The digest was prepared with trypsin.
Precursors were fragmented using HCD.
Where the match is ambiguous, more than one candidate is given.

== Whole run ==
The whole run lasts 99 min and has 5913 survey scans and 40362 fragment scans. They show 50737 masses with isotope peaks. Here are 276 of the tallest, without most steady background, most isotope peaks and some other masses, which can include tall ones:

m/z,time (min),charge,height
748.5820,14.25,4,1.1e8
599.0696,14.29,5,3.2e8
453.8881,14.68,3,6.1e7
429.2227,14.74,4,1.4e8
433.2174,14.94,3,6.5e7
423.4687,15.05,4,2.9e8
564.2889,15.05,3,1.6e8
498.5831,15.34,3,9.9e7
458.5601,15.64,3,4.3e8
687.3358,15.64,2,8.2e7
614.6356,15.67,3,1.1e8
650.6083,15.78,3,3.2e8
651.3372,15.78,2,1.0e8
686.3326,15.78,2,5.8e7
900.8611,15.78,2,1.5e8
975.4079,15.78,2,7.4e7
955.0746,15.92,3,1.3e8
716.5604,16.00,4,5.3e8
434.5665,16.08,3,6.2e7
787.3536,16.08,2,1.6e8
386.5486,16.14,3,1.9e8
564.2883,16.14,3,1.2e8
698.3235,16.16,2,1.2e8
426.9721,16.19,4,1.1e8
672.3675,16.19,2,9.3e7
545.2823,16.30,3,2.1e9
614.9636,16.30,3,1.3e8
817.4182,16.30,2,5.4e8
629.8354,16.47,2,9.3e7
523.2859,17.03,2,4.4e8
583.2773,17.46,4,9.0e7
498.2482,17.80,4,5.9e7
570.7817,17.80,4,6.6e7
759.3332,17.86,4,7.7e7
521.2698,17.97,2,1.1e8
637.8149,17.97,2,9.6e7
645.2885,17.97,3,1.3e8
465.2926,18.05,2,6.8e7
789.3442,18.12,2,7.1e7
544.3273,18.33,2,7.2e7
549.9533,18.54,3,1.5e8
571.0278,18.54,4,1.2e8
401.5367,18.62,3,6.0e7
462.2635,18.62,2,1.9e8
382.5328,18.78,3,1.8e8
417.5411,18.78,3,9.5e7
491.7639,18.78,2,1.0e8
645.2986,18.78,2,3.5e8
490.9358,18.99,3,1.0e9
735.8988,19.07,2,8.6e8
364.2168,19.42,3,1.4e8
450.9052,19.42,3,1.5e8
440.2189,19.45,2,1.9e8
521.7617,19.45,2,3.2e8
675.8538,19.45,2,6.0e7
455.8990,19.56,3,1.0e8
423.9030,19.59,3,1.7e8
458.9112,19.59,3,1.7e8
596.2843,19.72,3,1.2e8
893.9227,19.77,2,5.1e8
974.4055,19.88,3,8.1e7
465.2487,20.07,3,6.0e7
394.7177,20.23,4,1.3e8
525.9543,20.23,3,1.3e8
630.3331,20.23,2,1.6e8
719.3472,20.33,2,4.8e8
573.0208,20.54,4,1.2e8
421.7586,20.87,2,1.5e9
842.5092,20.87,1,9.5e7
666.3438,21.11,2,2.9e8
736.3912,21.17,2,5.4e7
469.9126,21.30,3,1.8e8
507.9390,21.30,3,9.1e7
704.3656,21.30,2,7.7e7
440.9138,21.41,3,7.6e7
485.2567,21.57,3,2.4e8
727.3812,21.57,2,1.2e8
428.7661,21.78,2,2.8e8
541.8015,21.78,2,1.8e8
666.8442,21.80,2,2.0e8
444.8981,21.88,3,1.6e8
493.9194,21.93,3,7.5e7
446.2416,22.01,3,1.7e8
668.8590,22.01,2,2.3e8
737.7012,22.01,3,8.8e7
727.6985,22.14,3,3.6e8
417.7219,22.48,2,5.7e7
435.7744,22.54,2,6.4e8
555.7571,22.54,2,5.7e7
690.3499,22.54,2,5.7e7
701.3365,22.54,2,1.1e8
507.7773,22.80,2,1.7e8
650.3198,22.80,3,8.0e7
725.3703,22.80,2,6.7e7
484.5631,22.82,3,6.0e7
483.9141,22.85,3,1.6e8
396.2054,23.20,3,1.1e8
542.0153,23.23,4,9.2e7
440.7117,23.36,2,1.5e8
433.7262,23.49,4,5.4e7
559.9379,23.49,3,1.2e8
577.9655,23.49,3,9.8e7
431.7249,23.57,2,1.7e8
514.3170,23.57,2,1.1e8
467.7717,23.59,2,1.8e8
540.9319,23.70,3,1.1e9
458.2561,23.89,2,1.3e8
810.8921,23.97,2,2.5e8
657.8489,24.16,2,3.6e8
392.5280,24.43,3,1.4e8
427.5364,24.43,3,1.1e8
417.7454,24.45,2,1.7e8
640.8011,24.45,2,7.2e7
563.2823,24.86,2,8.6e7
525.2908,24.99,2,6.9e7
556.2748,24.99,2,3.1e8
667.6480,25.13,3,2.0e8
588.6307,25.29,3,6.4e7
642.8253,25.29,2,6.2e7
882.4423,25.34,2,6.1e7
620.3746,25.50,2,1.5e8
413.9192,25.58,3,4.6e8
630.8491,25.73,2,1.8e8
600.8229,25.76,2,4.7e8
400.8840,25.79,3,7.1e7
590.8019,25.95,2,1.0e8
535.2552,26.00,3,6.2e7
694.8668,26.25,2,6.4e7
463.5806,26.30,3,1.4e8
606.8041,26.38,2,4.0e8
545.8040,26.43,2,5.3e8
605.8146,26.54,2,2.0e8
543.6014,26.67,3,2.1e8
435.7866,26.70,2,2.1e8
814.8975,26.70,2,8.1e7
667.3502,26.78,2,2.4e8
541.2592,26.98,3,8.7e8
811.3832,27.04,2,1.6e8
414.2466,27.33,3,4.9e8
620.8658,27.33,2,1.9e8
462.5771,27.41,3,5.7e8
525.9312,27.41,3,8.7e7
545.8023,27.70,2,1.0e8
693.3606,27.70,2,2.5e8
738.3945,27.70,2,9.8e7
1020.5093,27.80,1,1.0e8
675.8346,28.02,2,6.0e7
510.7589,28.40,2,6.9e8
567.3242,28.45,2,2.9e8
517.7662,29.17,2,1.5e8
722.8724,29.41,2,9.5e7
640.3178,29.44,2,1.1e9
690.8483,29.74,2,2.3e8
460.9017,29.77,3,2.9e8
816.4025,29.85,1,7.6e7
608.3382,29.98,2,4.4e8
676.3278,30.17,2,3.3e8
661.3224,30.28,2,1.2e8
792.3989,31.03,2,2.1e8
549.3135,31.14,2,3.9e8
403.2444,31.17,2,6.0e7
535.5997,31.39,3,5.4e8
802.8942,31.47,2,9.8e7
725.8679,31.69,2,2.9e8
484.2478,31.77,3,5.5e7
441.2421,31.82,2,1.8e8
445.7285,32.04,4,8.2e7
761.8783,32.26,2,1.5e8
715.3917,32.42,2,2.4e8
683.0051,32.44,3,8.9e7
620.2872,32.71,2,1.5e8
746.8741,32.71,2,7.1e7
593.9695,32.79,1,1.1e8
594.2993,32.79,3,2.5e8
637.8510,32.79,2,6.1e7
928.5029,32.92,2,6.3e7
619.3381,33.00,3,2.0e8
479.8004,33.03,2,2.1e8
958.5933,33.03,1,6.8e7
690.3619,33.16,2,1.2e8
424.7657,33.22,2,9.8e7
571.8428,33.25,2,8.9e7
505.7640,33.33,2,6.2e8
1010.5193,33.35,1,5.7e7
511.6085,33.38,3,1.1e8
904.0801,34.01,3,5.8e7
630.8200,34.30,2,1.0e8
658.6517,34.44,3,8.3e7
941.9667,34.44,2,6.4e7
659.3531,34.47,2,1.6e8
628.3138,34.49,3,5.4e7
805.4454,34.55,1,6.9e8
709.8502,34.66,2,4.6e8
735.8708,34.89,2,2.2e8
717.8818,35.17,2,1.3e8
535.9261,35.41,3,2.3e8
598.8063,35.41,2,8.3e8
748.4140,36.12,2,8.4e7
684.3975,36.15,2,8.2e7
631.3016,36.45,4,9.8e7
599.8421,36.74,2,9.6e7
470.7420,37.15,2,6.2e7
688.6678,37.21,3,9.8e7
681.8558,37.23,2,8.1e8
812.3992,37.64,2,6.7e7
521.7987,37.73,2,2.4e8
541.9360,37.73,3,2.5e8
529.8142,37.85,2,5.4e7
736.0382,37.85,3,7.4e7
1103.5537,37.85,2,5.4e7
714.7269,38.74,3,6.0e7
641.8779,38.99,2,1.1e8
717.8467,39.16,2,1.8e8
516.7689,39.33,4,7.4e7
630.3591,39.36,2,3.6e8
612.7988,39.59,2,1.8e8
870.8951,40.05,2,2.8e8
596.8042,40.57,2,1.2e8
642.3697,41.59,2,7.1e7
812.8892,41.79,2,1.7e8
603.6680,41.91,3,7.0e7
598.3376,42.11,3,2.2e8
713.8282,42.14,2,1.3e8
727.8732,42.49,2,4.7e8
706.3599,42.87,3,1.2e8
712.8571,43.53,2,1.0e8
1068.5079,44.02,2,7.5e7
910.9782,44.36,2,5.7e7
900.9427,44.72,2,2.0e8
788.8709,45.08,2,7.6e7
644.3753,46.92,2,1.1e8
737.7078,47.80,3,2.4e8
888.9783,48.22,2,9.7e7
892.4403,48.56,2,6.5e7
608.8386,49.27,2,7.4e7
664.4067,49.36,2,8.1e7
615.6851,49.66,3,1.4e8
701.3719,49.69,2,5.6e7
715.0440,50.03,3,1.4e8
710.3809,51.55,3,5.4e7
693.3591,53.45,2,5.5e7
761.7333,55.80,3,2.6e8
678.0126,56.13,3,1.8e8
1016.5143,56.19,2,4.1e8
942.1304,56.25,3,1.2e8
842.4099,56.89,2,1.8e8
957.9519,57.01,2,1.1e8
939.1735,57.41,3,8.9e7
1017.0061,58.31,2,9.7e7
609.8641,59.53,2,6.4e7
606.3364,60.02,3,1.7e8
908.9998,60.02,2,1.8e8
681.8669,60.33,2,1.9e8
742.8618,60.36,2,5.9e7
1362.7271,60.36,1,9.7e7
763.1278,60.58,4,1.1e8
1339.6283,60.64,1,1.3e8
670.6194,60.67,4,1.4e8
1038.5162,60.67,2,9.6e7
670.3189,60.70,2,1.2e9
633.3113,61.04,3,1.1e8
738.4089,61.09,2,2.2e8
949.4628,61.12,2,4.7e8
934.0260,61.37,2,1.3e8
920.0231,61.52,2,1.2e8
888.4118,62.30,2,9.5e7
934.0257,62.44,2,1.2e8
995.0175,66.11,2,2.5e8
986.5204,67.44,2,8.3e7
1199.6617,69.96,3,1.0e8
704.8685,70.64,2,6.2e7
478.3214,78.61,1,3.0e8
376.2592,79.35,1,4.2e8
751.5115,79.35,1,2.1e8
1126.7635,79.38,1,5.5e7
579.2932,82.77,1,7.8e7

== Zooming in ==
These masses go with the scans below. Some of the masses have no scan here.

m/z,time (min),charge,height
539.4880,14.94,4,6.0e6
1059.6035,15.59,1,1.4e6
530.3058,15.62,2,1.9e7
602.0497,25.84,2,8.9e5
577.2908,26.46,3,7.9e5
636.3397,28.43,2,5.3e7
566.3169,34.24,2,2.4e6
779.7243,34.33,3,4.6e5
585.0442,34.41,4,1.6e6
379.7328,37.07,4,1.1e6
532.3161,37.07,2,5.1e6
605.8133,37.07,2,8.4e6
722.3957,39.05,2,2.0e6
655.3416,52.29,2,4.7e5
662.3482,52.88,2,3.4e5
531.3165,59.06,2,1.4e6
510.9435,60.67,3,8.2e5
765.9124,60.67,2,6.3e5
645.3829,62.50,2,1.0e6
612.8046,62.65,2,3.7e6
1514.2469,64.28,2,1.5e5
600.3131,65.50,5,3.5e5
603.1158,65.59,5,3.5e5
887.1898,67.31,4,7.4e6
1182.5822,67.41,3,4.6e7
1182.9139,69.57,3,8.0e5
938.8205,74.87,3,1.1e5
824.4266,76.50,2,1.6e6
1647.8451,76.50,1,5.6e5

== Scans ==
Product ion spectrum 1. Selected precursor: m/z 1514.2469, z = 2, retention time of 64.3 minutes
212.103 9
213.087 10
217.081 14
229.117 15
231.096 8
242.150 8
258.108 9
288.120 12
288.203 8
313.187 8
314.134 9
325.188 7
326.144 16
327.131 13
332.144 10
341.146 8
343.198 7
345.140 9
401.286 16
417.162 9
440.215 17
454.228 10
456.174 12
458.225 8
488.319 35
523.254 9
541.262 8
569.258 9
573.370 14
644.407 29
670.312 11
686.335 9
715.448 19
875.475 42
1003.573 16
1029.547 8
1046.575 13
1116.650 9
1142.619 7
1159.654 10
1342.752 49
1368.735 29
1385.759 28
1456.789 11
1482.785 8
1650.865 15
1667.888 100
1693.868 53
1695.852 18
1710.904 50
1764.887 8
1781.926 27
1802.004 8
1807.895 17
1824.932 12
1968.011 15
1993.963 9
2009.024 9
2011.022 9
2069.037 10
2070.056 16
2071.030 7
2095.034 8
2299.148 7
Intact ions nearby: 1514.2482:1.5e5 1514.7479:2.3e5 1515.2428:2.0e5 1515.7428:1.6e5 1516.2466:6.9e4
Top hit: no reliable match

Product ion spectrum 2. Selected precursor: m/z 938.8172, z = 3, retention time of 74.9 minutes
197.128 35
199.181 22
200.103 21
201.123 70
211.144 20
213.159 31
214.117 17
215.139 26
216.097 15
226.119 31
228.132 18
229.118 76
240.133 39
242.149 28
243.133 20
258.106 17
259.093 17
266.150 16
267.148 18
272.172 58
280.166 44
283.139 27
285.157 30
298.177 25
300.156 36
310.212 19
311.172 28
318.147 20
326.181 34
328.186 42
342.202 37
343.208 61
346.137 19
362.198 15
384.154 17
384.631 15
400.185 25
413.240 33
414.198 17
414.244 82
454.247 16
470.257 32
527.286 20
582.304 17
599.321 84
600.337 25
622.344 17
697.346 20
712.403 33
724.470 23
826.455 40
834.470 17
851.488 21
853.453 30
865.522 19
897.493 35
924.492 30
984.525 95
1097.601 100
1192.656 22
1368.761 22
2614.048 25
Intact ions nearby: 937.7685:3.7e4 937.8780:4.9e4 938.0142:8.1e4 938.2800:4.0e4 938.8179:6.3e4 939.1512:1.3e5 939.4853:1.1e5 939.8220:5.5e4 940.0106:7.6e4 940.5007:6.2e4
Top hit: ANVDPSLVQEVFFGNVLSANLGQAPAR isolated at M+1, 80%; else ANVDPSLVEEVFFGNVLSANLGQAPAR, 10%
More than one sequence is compatible with the scan.
Fragment annotation (top candidate):
mz,ion
343.208,y3
414.244,y4
599.321,y6
712.403,y7
826.455,y8
897.493,y9
984.525,y10
1097.601,y11
285.157,b3
400.185,b4
697.346,b7
924.492,b9
326.181,y3-17
582.304,y6-17
267.148,b3-18
240.133,int APA
280.166,int PSL-18
298.177,int PSL

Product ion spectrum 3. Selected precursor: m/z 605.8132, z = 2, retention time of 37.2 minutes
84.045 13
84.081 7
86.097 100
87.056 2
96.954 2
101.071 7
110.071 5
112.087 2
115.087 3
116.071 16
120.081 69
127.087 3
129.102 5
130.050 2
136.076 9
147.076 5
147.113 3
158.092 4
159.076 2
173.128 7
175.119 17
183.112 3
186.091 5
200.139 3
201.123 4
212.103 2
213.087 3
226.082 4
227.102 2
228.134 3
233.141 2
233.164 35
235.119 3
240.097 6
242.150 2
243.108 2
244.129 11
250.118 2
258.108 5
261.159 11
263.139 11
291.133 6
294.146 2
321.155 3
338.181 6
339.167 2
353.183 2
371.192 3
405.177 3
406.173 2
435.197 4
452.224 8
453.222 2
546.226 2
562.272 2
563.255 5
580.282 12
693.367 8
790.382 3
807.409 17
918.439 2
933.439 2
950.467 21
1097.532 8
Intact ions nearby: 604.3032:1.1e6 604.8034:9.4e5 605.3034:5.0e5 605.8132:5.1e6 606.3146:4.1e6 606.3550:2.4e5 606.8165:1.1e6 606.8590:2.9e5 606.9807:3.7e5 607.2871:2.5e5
Top hit: IFE[Methyl]NLQNYR, 45%; else LFE[Methyl]NLQNYR, 45%
The sequence fits with Ile and with Leu.
Fragment annotation (top candidate):
mz,ion
175.119,y1
338.181,y2
452.224,y3
580.282,y4
693.367,y5
807.409,y6
950.467,y7
1097.532,y8
261.159,b2
158.092,y1-17
321.155,y2-17
435.197,y3-17
562.272,y4-18
563.255,y4-17
790.382,y6-17
933.439,y7-17
233.164,a2
200.139,int NL-28
228.134,int NL
240.097,int E[Methyl]N-18
242.150,int LQ
243.108,int QN
258.108,int E[Methyl]N
263.139,int FE[Methyl]-28
291.133,int FE[Methyl]
353.183,int E[Methyl]NL-18
371.192,int E[Methyl]NL
405.177,int FE[Methyl]N
406.173,int QNY
84.045,imm. Q-17
86.097,imm. L/I
87.056,imm. N
101.071,imm. Q
112.087,imm. R-17
120.081,imm. F
136.076,imm. Y

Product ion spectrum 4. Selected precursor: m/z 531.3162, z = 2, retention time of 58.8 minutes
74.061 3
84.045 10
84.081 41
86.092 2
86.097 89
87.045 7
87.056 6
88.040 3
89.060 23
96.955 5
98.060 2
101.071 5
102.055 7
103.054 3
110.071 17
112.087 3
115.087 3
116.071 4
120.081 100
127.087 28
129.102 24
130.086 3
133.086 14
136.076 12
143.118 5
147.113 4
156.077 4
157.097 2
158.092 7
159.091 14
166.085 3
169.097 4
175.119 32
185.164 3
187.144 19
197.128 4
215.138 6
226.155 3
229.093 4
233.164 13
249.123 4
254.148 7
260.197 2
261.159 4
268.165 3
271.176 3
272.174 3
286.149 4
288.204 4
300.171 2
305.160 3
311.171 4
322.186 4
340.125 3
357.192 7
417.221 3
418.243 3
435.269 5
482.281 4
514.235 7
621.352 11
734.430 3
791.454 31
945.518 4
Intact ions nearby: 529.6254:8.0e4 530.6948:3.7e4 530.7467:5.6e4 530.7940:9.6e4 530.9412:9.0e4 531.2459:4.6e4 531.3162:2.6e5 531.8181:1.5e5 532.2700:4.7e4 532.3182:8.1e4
Top hit: VK[Carbamyl]GLWLFR, 65%; else [Carbamyl]-VKGLWLFR, 25%
Positional isomers that this scan does not fully resolve.
Fragment annotation (top candidate):
mz,ion
175.119,y1
322.186,y2
435.269,y3
621.352,y4
734.430,y5
791.454,y6
271.176,b2
158.092,y1-17
305.160,y2-17
418.243,y3-17
945.518,y7-17
254.148,b2-17
311.171,b3-17
233.164,int LF-28
261.159,int LF
272.174,int LW-28
300.171,int LW
357.192,int GLW
86.097,imm. L/I
112.087,imm. R-17
120.081,imm. F
159.091,imm. W

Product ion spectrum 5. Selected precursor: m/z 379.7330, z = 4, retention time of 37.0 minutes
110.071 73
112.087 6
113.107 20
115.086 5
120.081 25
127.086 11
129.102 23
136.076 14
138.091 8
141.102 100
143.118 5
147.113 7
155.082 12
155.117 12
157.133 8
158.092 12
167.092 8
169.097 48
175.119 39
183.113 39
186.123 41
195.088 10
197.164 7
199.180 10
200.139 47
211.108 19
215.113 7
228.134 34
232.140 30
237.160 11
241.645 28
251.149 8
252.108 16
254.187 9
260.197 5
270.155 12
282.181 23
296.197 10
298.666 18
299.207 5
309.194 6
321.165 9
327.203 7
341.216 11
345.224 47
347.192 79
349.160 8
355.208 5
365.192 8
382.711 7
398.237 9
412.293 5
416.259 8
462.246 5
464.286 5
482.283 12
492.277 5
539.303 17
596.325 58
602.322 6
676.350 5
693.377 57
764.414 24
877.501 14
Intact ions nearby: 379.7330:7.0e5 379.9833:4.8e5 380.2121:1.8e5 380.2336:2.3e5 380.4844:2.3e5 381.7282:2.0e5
Top hit: LNLLK[Carbamidomethyl]LAPGGHLGR, 70%
Fragment annotation:
mz,ion
175.119,y1
232.140,y2
345.224,y3
482.283,y4
241.645,y4(2+)
539.303,y5
270.155,y5(2+)
596.325,y6
298.666,y6(2+)
693.377,y7
347.192,y7(2+)
764.414,y8
382.711,y8(2+)
877.501,y9
228.134,b2
341.216,b3
158.092,y1-17
215.113,y2-17
676.350,y7-17
211.108,b2-17
200.139,a2
127.086,int PG-28
141.102,int AP-28
155.082,int PG
167.092,int GH-28
169.097,int AP
195.088,int GH
251.149,int HL
252.108,int GGH
282.181,int LAP
299.207,int LK[Carbamidomethyl]
349.160,int PGGH
365.192,int GGHL
412.293,int LLK[Carbamidomethyl]
462.246,int PGGHL
110.071,imm. H
112.087,imm. R-17

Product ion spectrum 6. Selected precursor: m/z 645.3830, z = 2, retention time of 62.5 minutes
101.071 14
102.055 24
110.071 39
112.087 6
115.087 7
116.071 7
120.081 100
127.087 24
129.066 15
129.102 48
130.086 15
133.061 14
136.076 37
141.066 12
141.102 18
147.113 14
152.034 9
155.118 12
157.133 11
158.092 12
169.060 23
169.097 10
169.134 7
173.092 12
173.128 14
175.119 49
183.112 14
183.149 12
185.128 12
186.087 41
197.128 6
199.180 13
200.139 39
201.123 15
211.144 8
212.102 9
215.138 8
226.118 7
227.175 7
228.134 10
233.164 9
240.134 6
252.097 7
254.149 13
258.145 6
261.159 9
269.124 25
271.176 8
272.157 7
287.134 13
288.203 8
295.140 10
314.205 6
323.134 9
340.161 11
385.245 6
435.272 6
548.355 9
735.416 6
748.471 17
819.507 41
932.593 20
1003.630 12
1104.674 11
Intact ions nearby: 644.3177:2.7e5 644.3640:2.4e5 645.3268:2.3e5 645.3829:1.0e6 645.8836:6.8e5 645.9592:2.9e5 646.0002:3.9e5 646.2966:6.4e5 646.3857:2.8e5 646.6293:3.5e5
Top hit: GQTAIASILFLR, 99%
Fragment annotation:
mz,ion
175.119,y1
288.203,y2
435.272,y3
548.355,y4
748.471,y6
819.507,y7
932.593,y8
1003.630,y9
1104.674,y10
186.087,b2
287.134,b3
271.176,y2-17
169.060,b2-17
269.124,b3-18
340.161,b4-18
158.092,a2
314.205,int SIL
385.245,int IASI
101.071,imm. Q
112.087,imm. R-17
120.081,imm. F

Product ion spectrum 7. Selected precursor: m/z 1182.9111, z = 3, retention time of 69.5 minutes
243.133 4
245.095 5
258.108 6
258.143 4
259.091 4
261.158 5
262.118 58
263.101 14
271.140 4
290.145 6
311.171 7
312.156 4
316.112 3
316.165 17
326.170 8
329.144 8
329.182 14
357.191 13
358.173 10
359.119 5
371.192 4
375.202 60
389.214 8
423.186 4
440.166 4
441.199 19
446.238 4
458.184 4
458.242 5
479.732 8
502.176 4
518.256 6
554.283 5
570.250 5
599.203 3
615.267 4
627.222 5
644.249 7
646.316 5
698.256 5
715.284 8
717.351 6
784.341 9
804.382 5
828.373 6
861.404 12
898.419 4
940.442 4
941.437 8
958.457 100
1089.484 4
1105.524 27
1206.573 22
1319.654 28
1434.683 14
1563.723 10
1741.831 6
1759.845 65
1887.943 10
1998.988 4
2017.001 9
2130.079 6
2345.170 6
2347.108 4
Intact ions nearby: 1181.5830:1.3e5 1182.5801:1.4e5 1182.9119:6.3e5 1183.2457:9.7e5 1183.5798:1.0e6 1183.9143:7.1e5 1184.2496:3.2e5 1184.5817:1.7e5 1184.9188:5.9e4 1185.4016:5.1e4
Top hit: NFLAGEEDNVISQIQ[Deamidated]KPVEDLTFPGSAQEVDR, 70%; else NFLAGEEDNVISQ[Deamidated]IQKPVEDLTFPGSAQEVDR, 20%
Positional isomers that this scan does not fully resolve.
Fragment annotation (top candidate):
mz,ion
290.145,y2
389.214,y3
518.256,y4
646.316,y5
717.351,y6
804.382,y7
861.404,y8
958.457,y9
479.732,y9(2+)
1105.524,y10
1206.573,y11
1319.654,y12
1434.683,y13
1563.723,y14
1759.845,y16
1887.943,y17
2130.079,y19
2345.170,y21
262.118,b2
375.202,b3
446.238,b4
1089.484,b10
940.442,y9-18
941.437,y9-17
1741.831,y16-18
1998.988,y18-18
245.095,b2-17
357.191,b3-18
358.173,b3-17
243.133,int IQ[Deamidated]
258.108,int QE
258.143,int Q[Deamidated]K
259.091,int EE
261.158,int FL
311.171,int ISQ-18
316.112,int GEE
326.170,int PVE
329.144,int DNV
329.182,int ISQ
359.119,int EDN
371.192,int QIQ[Deamidated]
441.199,int PVED
458.184,int EDNV
554.283,int PVEDL
570.250,int PGSAQE

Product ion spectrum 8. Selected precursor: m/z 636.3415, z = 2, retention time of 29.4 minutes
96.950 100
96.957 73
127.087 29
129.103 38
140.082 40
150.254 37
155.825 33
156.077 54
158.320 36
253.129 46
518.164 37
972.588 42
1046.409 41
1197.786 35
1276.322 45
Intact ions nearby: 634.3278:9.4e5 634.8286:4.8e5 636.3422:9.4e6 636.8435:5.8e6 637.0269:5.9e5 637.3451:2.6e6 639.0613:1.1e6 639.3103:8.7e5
Top hit: KAGQTISSVFPH, 60%
Fragment annotation:
mz,ion
156.077,y1
253.129,y2

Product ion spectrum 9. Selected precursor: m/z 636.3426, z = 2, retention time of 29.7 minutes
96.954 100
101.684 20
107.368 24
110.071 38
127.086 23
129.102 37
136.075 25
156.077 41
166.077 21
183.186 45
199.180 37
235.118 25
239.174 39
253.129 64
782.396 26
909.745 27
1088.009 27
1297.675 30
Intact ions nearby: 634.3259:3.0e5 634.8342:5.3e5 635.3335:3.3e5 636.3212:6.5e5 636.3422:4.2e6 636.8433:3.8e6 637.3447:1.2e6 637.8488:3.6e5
Top hit: KAGQTISSVFPH, 60%
Fragment annotation:
mz,ion
156.077,y1
253.129,y2
235.118,y2-18
110.071,imm. H

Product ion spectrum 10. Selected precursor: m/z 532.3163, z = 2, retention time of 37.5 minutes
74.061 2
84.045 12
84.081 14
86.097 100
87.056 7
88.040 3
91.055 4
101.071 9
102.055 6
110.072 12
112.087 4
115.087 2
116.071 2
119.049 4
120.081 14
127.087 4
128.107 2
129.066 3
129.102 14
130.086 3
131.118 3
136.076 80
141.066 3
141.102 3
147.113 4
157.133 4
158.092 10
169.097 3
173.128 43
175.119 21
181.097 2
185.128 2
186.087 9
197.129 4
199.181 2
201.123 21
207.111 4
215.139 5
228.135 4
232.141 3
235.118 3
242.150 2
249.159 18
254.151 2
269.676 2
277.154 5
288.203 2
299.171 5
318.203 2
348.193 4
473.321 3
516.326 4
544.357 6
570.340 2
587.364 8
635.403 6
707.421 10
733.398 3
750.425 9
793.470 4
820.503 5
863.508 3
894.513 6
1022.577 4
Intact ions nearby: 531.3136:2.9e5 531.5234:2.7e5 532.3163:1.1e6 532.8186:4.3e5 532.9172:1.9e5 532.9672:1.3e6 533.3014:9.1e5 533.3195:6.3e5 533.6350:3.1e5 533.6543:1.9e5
Top hit: SILYWLLR, 70%
Fragment annotation:
mz,ion
175.119,y1
288.203,y2
587.364,y4
750.425,y5
863.508,y6
201.123,b2
158.092,y1-17
570.340,y4-17
733.398,y5-17
173.128,a2
249.159,int LY-28
277.154,int LY
86.097,imm. L/I
112.087,imm. R-17
136.076,imm. Y

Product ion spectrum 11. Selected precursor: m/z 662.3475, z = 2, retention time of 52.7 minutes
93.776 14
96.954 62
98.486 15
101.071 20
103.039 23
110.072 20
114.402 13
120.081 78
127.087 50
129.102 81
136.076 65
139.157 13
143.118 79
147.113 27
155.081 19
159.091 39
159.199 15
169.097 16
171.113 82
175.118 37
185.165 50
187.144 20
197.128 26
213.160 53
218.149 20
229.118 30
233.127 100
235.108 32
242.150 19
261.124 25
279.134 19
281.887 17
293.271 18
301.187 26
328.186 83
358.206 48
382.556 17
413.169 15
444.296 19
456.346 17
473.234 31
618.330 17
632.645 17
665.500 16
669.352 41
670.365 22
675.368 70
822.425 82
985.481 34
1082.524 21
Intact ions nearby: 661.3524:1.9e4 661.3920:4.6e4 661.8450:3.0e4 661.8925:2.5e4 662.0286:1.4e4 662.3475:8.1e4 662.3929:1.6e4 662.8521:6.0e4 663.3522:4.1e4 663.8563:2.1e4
Top hit: GLAPYFGC[Propionamide]IVGR, 85%
Fragment annotation:
mz,ion
175.118,y1
444.296,y4
618.330,y5
675.368,y6
822.425,y7
985.481,y8
1082.524,y9
171.113,b2
242.150,b3
143.118,a2
120.081,imm. F
136.076,imm. Y

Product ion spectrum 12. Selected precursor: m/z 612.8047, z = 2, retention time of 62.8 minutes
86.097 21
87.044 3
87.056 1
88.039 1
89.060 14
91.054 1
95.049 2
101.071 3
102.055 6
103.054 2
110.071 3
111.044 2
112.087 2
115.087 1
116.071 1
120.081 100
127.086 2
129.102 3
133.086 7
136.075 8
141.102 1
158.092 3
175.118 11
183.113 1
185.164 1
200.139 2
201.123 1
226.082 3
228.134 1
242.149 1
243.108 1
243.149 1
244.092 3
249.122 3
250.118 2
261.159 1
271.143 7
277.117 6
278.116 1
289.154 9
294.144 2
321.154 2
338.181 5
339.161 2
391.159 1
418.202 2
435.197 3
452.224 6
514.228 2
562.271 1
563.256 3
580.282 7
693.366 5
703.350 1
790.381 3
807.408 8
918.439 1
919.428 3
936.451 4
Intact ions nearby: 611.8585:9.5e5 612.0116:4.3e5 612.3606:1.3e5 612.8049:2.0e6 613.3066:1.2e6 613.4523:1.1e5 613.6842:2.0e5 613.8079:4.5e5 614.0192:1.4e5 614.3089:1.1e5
Top hit: [Formyl]-IFENLQNYR, 45%; else [Formyl]-LFENLQNYR, 45%
The sequence fits with Ile and with Leu.
Fragment annotation (top candidate):
mz,ion
175.118,y1
338.181,y2
452.224,y3
580.282,y4
693.366,y5
807.408,y6
936.451,y7
289.154,b2
158.092,y1-17
321.154,y2-17
435.197,y3-17
562.271,y4-18
563.256,y4-17
790.381,y6-17
918.439,y7-18
919.428,y7-17
271.143,b2-18
514.228,b4-18
261.159,a2
200.139,int NL-28
226.082,int EN-18
228.134,int NL
242.149,int LQ
243.108,int QN
244.092,int EN
249.122,int FE-28
277.117,int FE
391.159,int FEN
86.097,imm. L/I
87.056,imm. N
101.071,imm. Q
102.055,imm. E
112.087,imm. R-17
120.081,imm. F
136.075,imm. Y

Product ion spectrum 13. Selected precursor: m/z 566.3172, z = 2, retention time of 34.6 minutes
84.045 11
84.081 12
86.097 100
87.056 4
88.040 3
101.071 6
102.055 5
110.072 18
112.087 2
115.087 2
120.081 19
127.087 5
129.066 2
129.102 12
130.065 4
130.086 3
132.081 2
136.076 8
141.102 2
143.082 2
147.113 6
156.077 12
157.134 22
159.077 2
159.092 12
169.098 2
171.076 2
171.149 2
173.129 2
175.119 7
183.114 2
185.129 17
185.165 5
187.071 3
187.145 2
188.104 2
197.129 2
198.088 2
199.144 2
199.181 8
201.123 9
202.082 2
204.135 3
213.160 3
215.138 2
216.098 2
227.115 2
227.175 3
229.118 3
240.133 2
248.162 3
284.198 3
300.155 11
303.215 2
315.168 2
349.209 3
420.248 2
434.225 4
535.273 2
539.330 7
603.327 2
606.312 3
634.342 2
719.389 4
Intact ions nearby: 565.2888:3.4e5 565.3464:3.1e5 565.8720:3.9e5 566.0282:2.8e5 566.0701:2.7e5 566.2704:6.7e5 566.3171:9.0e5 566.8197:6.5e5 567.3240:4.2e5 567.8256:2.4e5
Top hit: LADILADATTK, 99%
Fragment annotation:
mz,ion
147.113,y1
248.162,y2
349.209,y3
420.248,y4
535.273,y5
606.312,y6
719.389,y7
185.129,b2
300.155,b3
129.102,y1-18
130.086,y1-17
157.134,a2
159.077,int AD-28
187.071,int AD
199.181,int IL-28
201.123,int DI-28
227.175,int IL
229.118,int DI
84.081,imm. K-17
86.097,imm. L/I
88.040,imm. D

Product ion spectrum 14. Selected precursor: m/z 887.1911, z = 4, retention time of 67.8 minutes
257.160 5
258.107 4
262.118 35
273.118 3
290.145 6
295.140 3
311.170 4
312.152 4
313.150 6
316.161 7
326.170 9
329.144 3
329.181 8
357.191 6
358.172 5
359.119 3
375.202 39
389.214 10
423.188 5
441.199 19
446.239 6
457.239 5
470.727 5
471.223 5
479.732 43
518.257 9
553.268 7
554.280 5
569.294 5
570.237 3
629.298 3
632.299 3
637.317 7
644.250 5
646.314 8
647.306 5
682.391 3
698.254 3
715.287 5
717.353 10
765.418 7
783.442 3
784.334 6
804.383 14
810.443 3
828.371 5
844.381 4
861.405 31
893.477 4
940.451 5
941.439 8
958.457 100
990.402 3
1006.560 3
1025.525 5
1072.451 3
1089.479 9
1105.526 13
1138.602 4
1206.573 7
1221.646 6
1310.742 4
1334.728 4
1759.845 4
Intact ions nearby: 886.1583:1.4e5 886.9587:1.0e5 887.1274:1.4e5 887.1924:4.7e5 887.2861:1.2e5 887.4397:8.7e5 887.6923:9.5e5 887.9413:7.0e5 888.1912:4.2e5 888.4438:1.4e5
Top hit: NFLAGEEDNVISQIQKPVEDLTFPGSAQEVDR, 99%
Fragment annotation:
mz,ion
290.145,y2
389.214,y3
518.257,y4
646.314,y5
717.353,y6
804.383,y7
861.405,y8
958.457,y9
479.732,y9(2+)
1105.526,y10
553.268,y10(2+)
1206.573,y11
1759.845,y16
262.118,b2
375.202,b3
446.239,b4
632.299,b6
1089.479,b10
273.118,y2-17
844.381,y8-17
940.451,y9-18
941.439,y9-17
470.727,y9-18(2+)
471.223,y9-17(2+)
357.191,b3-18
358.172,b3-17
1072.451,b10-17
257.160,int QK
258.107,int QE
311.170,int ISQ-18
313.150,int PGSA
326.170,int PVE
329.144,int DNV
329.181,int ISQ
359.119,int EDN
441.199,int PVED
457.239,int SQIQ
554.280,int PVEDL

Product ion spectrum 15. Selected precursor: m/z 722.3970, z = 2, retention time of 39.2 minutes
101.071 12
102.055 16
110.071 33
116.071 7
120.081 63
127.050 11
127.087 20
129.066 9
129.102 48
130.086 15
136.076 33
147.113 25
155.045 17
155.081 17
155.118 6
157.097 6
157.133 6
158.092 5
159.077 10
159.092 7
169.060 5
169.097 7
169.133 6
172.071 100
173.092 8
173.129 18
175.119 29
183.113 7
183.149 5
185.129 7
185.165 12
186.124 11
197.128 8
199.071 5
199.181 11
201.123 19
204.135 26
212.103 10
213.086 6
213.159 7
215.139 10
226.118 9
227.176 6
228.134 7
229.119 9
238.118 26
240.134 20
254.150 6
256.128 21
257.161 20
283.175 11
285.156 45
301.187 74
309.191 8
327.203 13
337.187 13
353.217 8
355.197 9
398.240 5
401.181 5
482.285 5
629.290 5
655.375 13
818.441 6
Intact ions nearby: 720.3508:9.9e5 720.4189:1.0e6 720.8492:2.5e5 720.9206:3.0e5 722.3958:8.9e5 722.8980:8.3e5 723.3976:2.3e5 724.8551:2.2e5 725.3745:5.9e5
Top hit: GNLIVEYPGTVPGK, 95%
Fragment annotation:
mz,ion
147.113,y1
204.135,y2
301.187,y3
655.375,y7
818.441,y8
172.071,b2
285.156,b3
398.240,b4
129.102,y1-18
130.086,y1-17
186.124,y2-18
283.175,y3-18
155.045,b2-17
257.161,a3
238.118,int PGT-18
254.150,int VPG
256.128,int PGT
355.197,int PGTV
102.055,imm. E
136.076,imm. Y

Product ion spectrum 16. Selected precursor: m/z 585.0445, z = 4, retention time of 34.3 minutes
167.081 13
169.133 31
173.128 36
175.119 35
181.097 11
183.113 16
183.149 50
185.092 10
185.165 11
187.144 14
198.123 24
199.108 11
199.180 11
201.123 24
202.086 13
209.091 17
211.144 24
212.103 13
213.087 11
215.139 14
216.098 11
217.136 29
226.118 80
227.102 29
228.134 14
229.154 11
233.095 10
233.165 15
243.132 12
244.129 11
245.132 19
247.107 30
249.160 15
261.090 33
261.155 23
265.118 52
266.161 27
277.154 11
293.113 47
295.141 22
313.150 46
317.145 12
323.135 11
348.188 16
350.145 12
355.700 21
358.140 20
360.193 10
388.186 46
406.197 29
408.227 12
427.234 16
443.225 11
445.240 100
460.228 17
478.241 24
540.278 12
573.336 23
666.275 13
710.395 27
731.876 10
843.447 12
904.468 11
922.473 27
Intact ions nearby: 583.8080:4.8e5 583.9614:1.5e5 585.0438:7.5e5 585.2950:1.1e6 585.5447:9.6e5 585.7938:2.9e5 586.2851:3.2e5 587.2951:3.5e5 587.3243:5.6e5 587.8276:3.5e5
Top hit: EYLMEPLPQSINPN[Deamidated]HKPSNK, 85%
Fragment annotation:
mz,ion
261.155,y2
348.188,y3
445.240,y4
573.336,y5
710.395,y6
355.700,y6(2+)
922.473,y8
293.113,b2
406.197,b3
666.275,b5
244.129,y2-17
427.234,y4-18
904.468,y8-18
388.186,b3-18
265.118,a2
295.141,int PQS-18
313.150,int PQS
350.145,int PN[Deamidated]H
358.140,int MEP
443.225,int QSIN
478.241,int PN[Deamidated]HK
540.278,int PQSIN

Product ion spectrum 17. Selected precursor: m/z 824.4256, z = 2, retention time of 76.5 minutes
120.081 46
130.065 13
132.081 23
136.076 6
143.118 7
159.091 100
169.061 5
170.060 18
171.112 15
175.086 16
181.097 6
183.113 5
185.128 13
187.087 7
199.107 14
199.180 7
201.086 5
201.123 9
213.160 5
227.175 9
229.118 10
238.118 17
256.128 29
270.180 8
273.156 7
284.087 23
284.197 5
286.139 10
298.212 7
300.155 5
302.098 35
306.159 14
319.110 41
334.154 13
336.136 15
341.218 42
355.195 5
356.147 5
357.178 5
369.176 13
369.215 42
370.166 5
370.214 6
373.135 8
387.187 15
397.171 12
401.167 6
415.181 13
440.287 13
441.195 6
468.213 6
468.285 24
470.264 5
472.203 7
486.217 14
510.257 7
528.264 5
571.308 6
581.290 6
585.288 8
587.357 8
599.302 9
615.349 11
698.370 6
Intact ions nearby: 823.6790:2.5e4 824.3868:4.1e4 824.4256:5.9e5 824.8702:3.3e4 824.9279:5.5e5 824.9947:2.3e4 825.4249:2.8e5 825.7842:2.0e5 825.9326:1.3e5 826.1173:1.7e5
Top hit: EGDIIAVPTGIVFWM, 90%
Fragment annotation:
mz,ion
336.136,y2
302.098,b3
415.181,b4
528.264,b5
599.302,b6
698.370,b7
169.061,b2-18
284.087,b3-18
397.171,b4-18
510.257,b5-18
581.290,b6-18
387.187,a4
571.308,a6
238.118,int PTG-18
256.128,int PTG
270.180,int GIV
284.197,int IAV
286.139,int GDI
298.212,int IIA
355.195,int VPTG
369.215,int AVPT
615.349,int PTGIVF
120.081,imm. F
159.091,imm. W

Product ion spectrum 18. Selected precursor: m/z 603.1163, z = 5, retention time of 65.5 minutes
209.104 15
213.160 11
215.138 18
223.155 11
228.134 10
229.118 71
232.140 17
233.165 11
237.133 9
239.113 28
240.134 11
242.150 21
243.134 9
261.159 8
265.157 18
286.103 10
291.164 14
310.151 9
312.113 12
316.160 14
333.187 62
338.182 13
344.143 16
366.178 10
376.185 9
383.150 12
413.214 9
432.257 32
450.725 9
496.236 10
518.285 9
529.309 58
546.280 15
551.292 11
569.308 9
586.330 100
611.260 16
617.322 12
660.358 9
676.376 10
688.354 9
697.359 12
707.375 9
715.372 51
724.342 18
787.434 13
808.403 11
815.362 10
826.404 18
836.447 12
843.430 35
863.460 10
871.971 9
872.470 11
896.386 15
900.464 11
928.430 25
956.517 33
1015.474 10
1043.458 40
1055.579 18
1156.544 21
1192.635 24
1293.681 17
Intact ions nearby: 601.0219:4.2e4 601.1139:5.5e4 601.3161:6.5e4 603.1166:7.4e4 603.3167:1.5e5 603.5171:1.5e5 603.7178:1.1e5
Top hit: IDLAC[Propionamide]HIDGFIAAVAHTHVLQEGPVTGR, 70%
Fragment annotation:
mz,ion
232.140,y2
333.187,y3
432.257,y4
529.309,y5
265.157,y5(2+)
586.330,y6
715.372,y7
843.430,y8
956.517,y9
1055.579,y10
1192.635,y11
1293.681,y12
836.447,y16(2+)
871.971,y17(2+)
229.118,b2
724.342,b6
1156.544,b10
316.160,y3-17
569.308,y6-17
697.359,y7-18
826.404,y8-17
413.214,y8-18(2+)
863.460,y17-17(2+)
496.236,b9-18(2+)
209.104,int AH
213.160,int VL
233.165,int FI-28
237.133,int HV
239.113,int HT
242.150,int LQ
261.159,int FI
310.151,int AHT
312.113,int C[Propionamide]H
338.182,int THV
366.178,int HID
383.150,int AC[Propionamide]H
872.470,y17(2+) isotope

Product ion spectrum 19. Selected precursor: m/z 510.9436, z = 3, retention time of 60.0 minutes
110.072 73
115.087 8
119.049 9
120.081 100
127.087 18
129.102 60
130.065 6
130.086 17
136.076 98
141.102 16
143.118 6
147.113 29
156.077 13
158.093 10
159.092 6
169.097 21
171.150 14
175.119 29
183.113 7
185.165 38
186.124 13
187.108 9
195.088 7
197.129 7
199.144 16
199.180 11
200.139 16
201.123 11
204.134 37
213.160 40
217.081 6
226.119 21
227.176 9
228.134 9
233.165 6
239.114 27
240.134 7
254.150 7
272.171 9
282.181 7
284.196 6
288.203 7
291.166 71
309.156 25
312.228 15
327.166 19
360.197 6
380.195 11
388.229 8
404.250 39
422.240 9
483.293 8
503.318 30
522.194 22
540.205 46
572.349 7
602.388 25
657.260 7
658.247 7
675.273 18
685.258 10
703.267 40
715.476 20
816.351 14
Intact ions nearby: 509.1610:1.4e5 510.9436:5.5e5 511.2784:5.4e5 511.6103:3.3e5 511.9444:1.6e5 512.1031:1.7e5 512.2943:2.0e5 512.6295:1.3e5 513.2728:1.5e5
Top hit: HTDADYILVVLSGK, 99%
Fragment annotation:
mz,ion
147.113,y1
204.134,y2
291.166,y3
404.250,y4
503.318,y5
602.388,y6
715.476,y7
239.114,b2
540.205,b5
703.267,b6
816.351,b7
129.102,y1-18
130.086,y1-17
186.124,y2-18
187.108,y2-17
522.194,b5-18
685.258,b6-18
675.273,a6
171.150,int VV-28
183.113,int LS-18
185.165,int LV-28
199.144,int VV
199.180,int IL-28
201.123,int LS
213.160,int LV
217.081,int TD
227.176,int IL
312.228,int LVV
110.072,imm. H
136.076,imm. Y

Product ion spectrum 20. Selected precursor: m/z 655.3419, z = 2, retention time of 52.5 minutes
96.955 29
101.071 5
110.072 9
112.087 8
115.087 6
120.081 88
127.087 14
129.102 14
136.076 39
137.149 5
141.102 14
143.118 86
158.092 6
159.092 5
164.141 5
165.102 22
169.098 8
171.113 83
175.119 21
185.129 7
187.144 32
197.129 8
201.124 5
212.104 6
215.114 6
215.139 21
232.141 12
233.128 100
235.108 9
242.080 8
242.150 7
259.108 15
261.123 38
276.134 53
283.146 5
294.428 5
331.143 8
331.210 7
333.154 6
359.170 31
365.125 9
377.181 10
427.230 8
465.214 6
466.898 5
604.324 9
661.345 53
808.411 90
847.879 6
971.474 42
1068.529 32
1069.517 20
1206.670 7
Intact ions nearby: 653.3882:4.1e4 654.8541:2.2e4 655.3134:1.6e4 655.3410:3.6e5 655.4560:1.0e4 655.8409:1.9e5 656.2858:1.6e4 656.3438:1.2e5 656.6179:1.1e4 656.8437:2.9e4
Against scan 11, this peptide measures about 14.01 Da lighter. Recurring here: scan 11's b2, b3 and y1. Shifted by that mass: scan 11's y5 to 604.324, y6 to 661.345, y7 to 808.411, y8 to 971.474, y9 to 1068.529.
Top hit: GLAPYFGC[Carbamidomethyl]IVGR, 99%
Fragment annotation:
mz,ion
175.119,y1
232.141,y2
331.210,y3
604.324,y5
661.345,y6
808.411,y7
971.474,y8
1068.529,y9
171.113,b2
242.150,b3
158.092,y1-17
215.114,y2-17
143.118,a2
141.102,int AP-28
169.098,int AP
185.129,int LA
233.128,int PY-28
261.123,int PY
331.143,int GC[Carbamidomethyl]I
365.125,int FGC[Carbamidomethyl]
465.214,int PYFG
112.087,imm. R-17
120.081,imm. F
136.076,imm. Y

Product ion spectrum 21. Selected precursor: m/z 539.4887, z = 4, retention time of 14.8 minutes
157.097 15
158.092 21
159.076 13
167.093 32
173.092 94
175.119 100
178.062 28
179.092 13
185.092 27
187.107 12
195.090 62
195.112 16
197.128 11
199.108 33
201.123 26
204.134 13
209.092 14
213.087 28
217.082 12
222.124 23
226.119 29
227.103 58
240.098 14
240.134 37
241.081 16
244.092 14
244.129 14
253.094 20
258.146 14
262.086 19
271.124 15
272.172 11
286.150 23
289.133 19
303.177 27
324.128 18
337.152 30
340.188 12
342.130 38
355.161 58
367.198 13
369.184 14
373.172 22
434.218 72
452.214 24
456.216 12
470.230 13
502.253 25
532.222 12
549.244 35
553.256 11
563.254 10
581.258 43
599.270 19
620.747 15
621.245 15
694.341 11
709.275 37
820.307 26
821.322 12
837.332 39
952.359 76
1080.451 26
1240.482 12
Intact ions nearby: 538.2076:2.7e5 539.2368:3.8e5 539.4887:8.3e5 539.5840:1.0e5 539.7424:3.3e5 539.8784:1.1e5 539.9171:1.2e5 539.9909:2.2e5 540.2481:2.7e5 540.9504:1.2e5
Top hit: EKDPELTTC[Carbamidomethyl]KDQC[Carbamidomethyl]DMQR isolated at M+1, 99%
Fragment annotation:
mz,ion
175.119,y1
303.177,y2
434.218,y3
549.244,y4
709.275,y5
837.332,y6
952.359,y7
1080.451,y8
1240.482,y9
620.747,y9(2+)
258.146,b2
373.172,b3
470.230,b4
599.270,b5
158.092,y1-17
286.150,y2-17
532.222,y4-17
820.307,y6-17
240.134,b2-18
355.161,b3-18
452.214,b4-18
227.103,b4-17(2+)
581.258,b5-18
694.341,b6-18
185.092,int DP-28
213.087,int DP
244.092,int DQ
244.129,int KD
262.086,int TC[Carbamidomethyl]
289.133,int C[Carbamidomethyl]K
340.188,int PEL
342.130,int DPE
621.245,y9(2+) isotope

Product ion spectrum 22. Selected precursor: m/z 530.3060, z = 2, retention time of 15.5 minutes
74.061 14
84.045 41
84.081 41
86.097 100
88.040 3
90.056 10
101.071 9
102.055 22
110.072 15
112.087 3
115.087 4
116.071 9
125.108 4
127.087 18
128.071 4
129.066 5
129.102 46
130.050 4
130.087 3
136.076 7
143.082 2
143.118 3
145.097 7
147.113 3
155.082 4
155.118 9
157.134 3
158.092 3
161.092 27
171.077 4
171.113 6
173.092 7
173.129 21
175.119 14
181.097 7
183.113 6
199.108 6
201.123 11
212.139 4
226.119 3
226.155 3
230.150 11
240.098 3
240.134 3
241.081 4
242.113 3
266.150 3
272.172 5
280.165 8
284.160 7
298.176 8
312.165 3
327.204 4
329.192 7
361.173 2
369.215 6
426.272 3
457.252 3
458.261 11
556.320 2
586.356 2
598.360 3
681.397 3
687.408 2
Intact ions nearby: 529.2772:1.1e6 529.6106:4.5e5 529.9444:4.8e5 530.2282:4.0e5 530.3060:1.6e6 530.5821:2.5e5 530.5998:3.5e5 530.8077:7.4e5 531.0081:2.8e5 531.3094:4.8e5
Top hit: LSTATKPTVAA, 98%
Fragment annotation:
mz,ion
90.056,y1
161.092,y2
458.261,y5
586.356,y6
687.408,y7
201.123,b2
143.082,y2-18
183.113,b2-18
284.160,b3-18
681.397,b7-18
173.129,a2
280.165,int PTV-18
298.176,int PTV
327.204,int TKP
361.173,int STAT
369.215,int PTVA
426.272,int KPTV
74.061,imm. T
84.081,imm. K-17
86.097,imm. L/I

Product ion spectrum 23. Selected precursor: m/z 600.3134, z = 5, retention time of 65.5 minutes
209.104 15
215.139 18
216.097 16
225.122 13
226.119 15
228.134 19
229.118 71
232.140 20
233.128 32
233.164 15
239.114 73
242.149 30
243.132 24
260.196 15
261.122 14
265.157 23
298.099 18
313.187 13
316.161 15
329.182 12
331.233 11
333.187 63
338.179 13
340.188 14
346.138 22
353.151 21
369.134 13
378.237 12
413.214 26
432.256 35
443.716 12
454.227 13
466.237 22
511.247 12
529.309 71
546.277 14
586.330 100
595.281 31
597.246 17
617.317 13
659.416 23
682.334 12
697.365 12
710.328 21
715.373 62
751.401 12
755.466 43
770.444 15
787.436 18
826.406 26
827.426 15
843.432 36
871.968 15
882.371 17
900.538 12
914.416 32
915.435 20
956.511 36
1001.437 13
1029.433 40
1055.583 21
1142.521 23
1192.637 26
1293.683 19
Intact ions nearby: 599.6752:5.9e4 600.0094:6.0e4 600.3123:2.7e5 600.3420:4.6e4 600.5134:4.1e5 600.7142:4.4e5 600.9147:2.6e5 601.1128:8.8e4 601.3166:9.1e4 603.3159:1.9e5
Top hit: IDLAC[Carbamidomethyl]HIDGFIAAVAHTHVLQEGPVTGR, 99%
Fragment annotation:
mz,ion
232.140,y2
333.187,y3
432.256,y4
529.309,y5
265.157,y5(2+)
586.330,y6
715.373,y7
843.432,y8
956.511,y9
1055.583,y10
1192.637,y11
1293.683,y12
751.401,y14(2+)
871.968,y17(2+)
229.118,b2
710.328,b6
1142.521,b10
316.161,y3-17
697.365,y7-18
826.406,y8-17
413.214,y8-18(2+)
682.334,a6
209.104,int AH
239.114,int HT
242.149,int LQ
298.099,int C[Carbamidomethyl]H
313.187,int AAVA
338.179,int THV
369.134,int AC[Carbamidomethyl]H

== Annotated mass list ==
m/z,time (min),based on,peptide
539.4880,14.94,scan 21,EKDPELTTC[Carbamidomethyl]KDQC[Carbamidomethyl]DMQR isolated at M+1
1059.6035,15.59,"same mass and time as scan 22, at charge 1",LSTATKPTVAA
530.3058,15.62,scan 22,LSTATKPTVAA
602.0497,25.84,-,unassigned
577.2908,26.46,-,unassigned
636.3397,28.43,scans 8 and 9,KAGQTISSVFPH (uncertain)
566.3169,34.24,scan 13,LADILADATTK
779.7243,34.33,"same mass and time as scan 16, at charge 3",EYLMEPLPQSINPN[Deamidated]HKPSNK
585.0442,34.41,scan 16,EYLMEPLPQSINPN[Deamidated]HKPSNK
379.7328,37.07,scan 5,LNLLK[Carbamidomethyl]LAPGGHLGR (uncertain)
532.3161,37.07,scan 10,SILYWLLR (uncertain)
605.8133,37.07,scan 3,IFE[Methyl]NLQNYR (I or L uncertain)
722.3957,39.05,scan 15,GNLIVEYPGTVPGK
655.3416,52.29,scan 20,GLAPYFGC[Carbamidomethyl]IVGR
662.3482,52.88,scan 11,GLAPYFGC[Propionamide]IVGR
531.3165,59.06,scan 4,VK[Carbamyl]GLWLFR (site uncertain)
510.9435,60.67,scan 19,HTDADYILVVLSGK
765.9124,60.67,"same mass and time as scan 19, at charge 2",HTDADYILVVLSGK
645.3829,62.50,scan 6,GQTAIASILFLR
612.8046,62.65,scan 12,[Formyl]-IFENLQNYR (I or L uncertain)
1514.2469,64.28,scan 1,unassigned
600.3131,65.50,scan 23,IDLAC[Carbamidomethyl]HIDGFIAAVAHTHVLQEGPVTGR
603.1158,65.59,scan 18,IDLAC[Propionamide]HIDGFIAAVAHTHVLQEGPVTGR (uncertain)
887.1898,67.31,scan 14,NFLAGEEDNVISQIQKPVEDLTFPGSAQEVDR
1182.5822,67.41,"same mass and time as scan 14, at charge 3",NFLAGEEDNVISQIQKPVEDLTFPGSAQEVDR
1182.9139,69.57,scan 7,NFLAGEEDNVISQIQ[Deamidated]KPVEDLTFPGSAQEVDR (site uncertain)
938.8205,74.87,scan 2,ANVDPSLVQEVFFGNVLSANLGQAPAR isolated at M+1 (uncertain)
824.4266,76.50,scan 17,EGDIIAVPTGIVFWM
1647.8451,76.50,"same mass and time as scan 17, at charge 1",EGDIIAVPTGIVFWM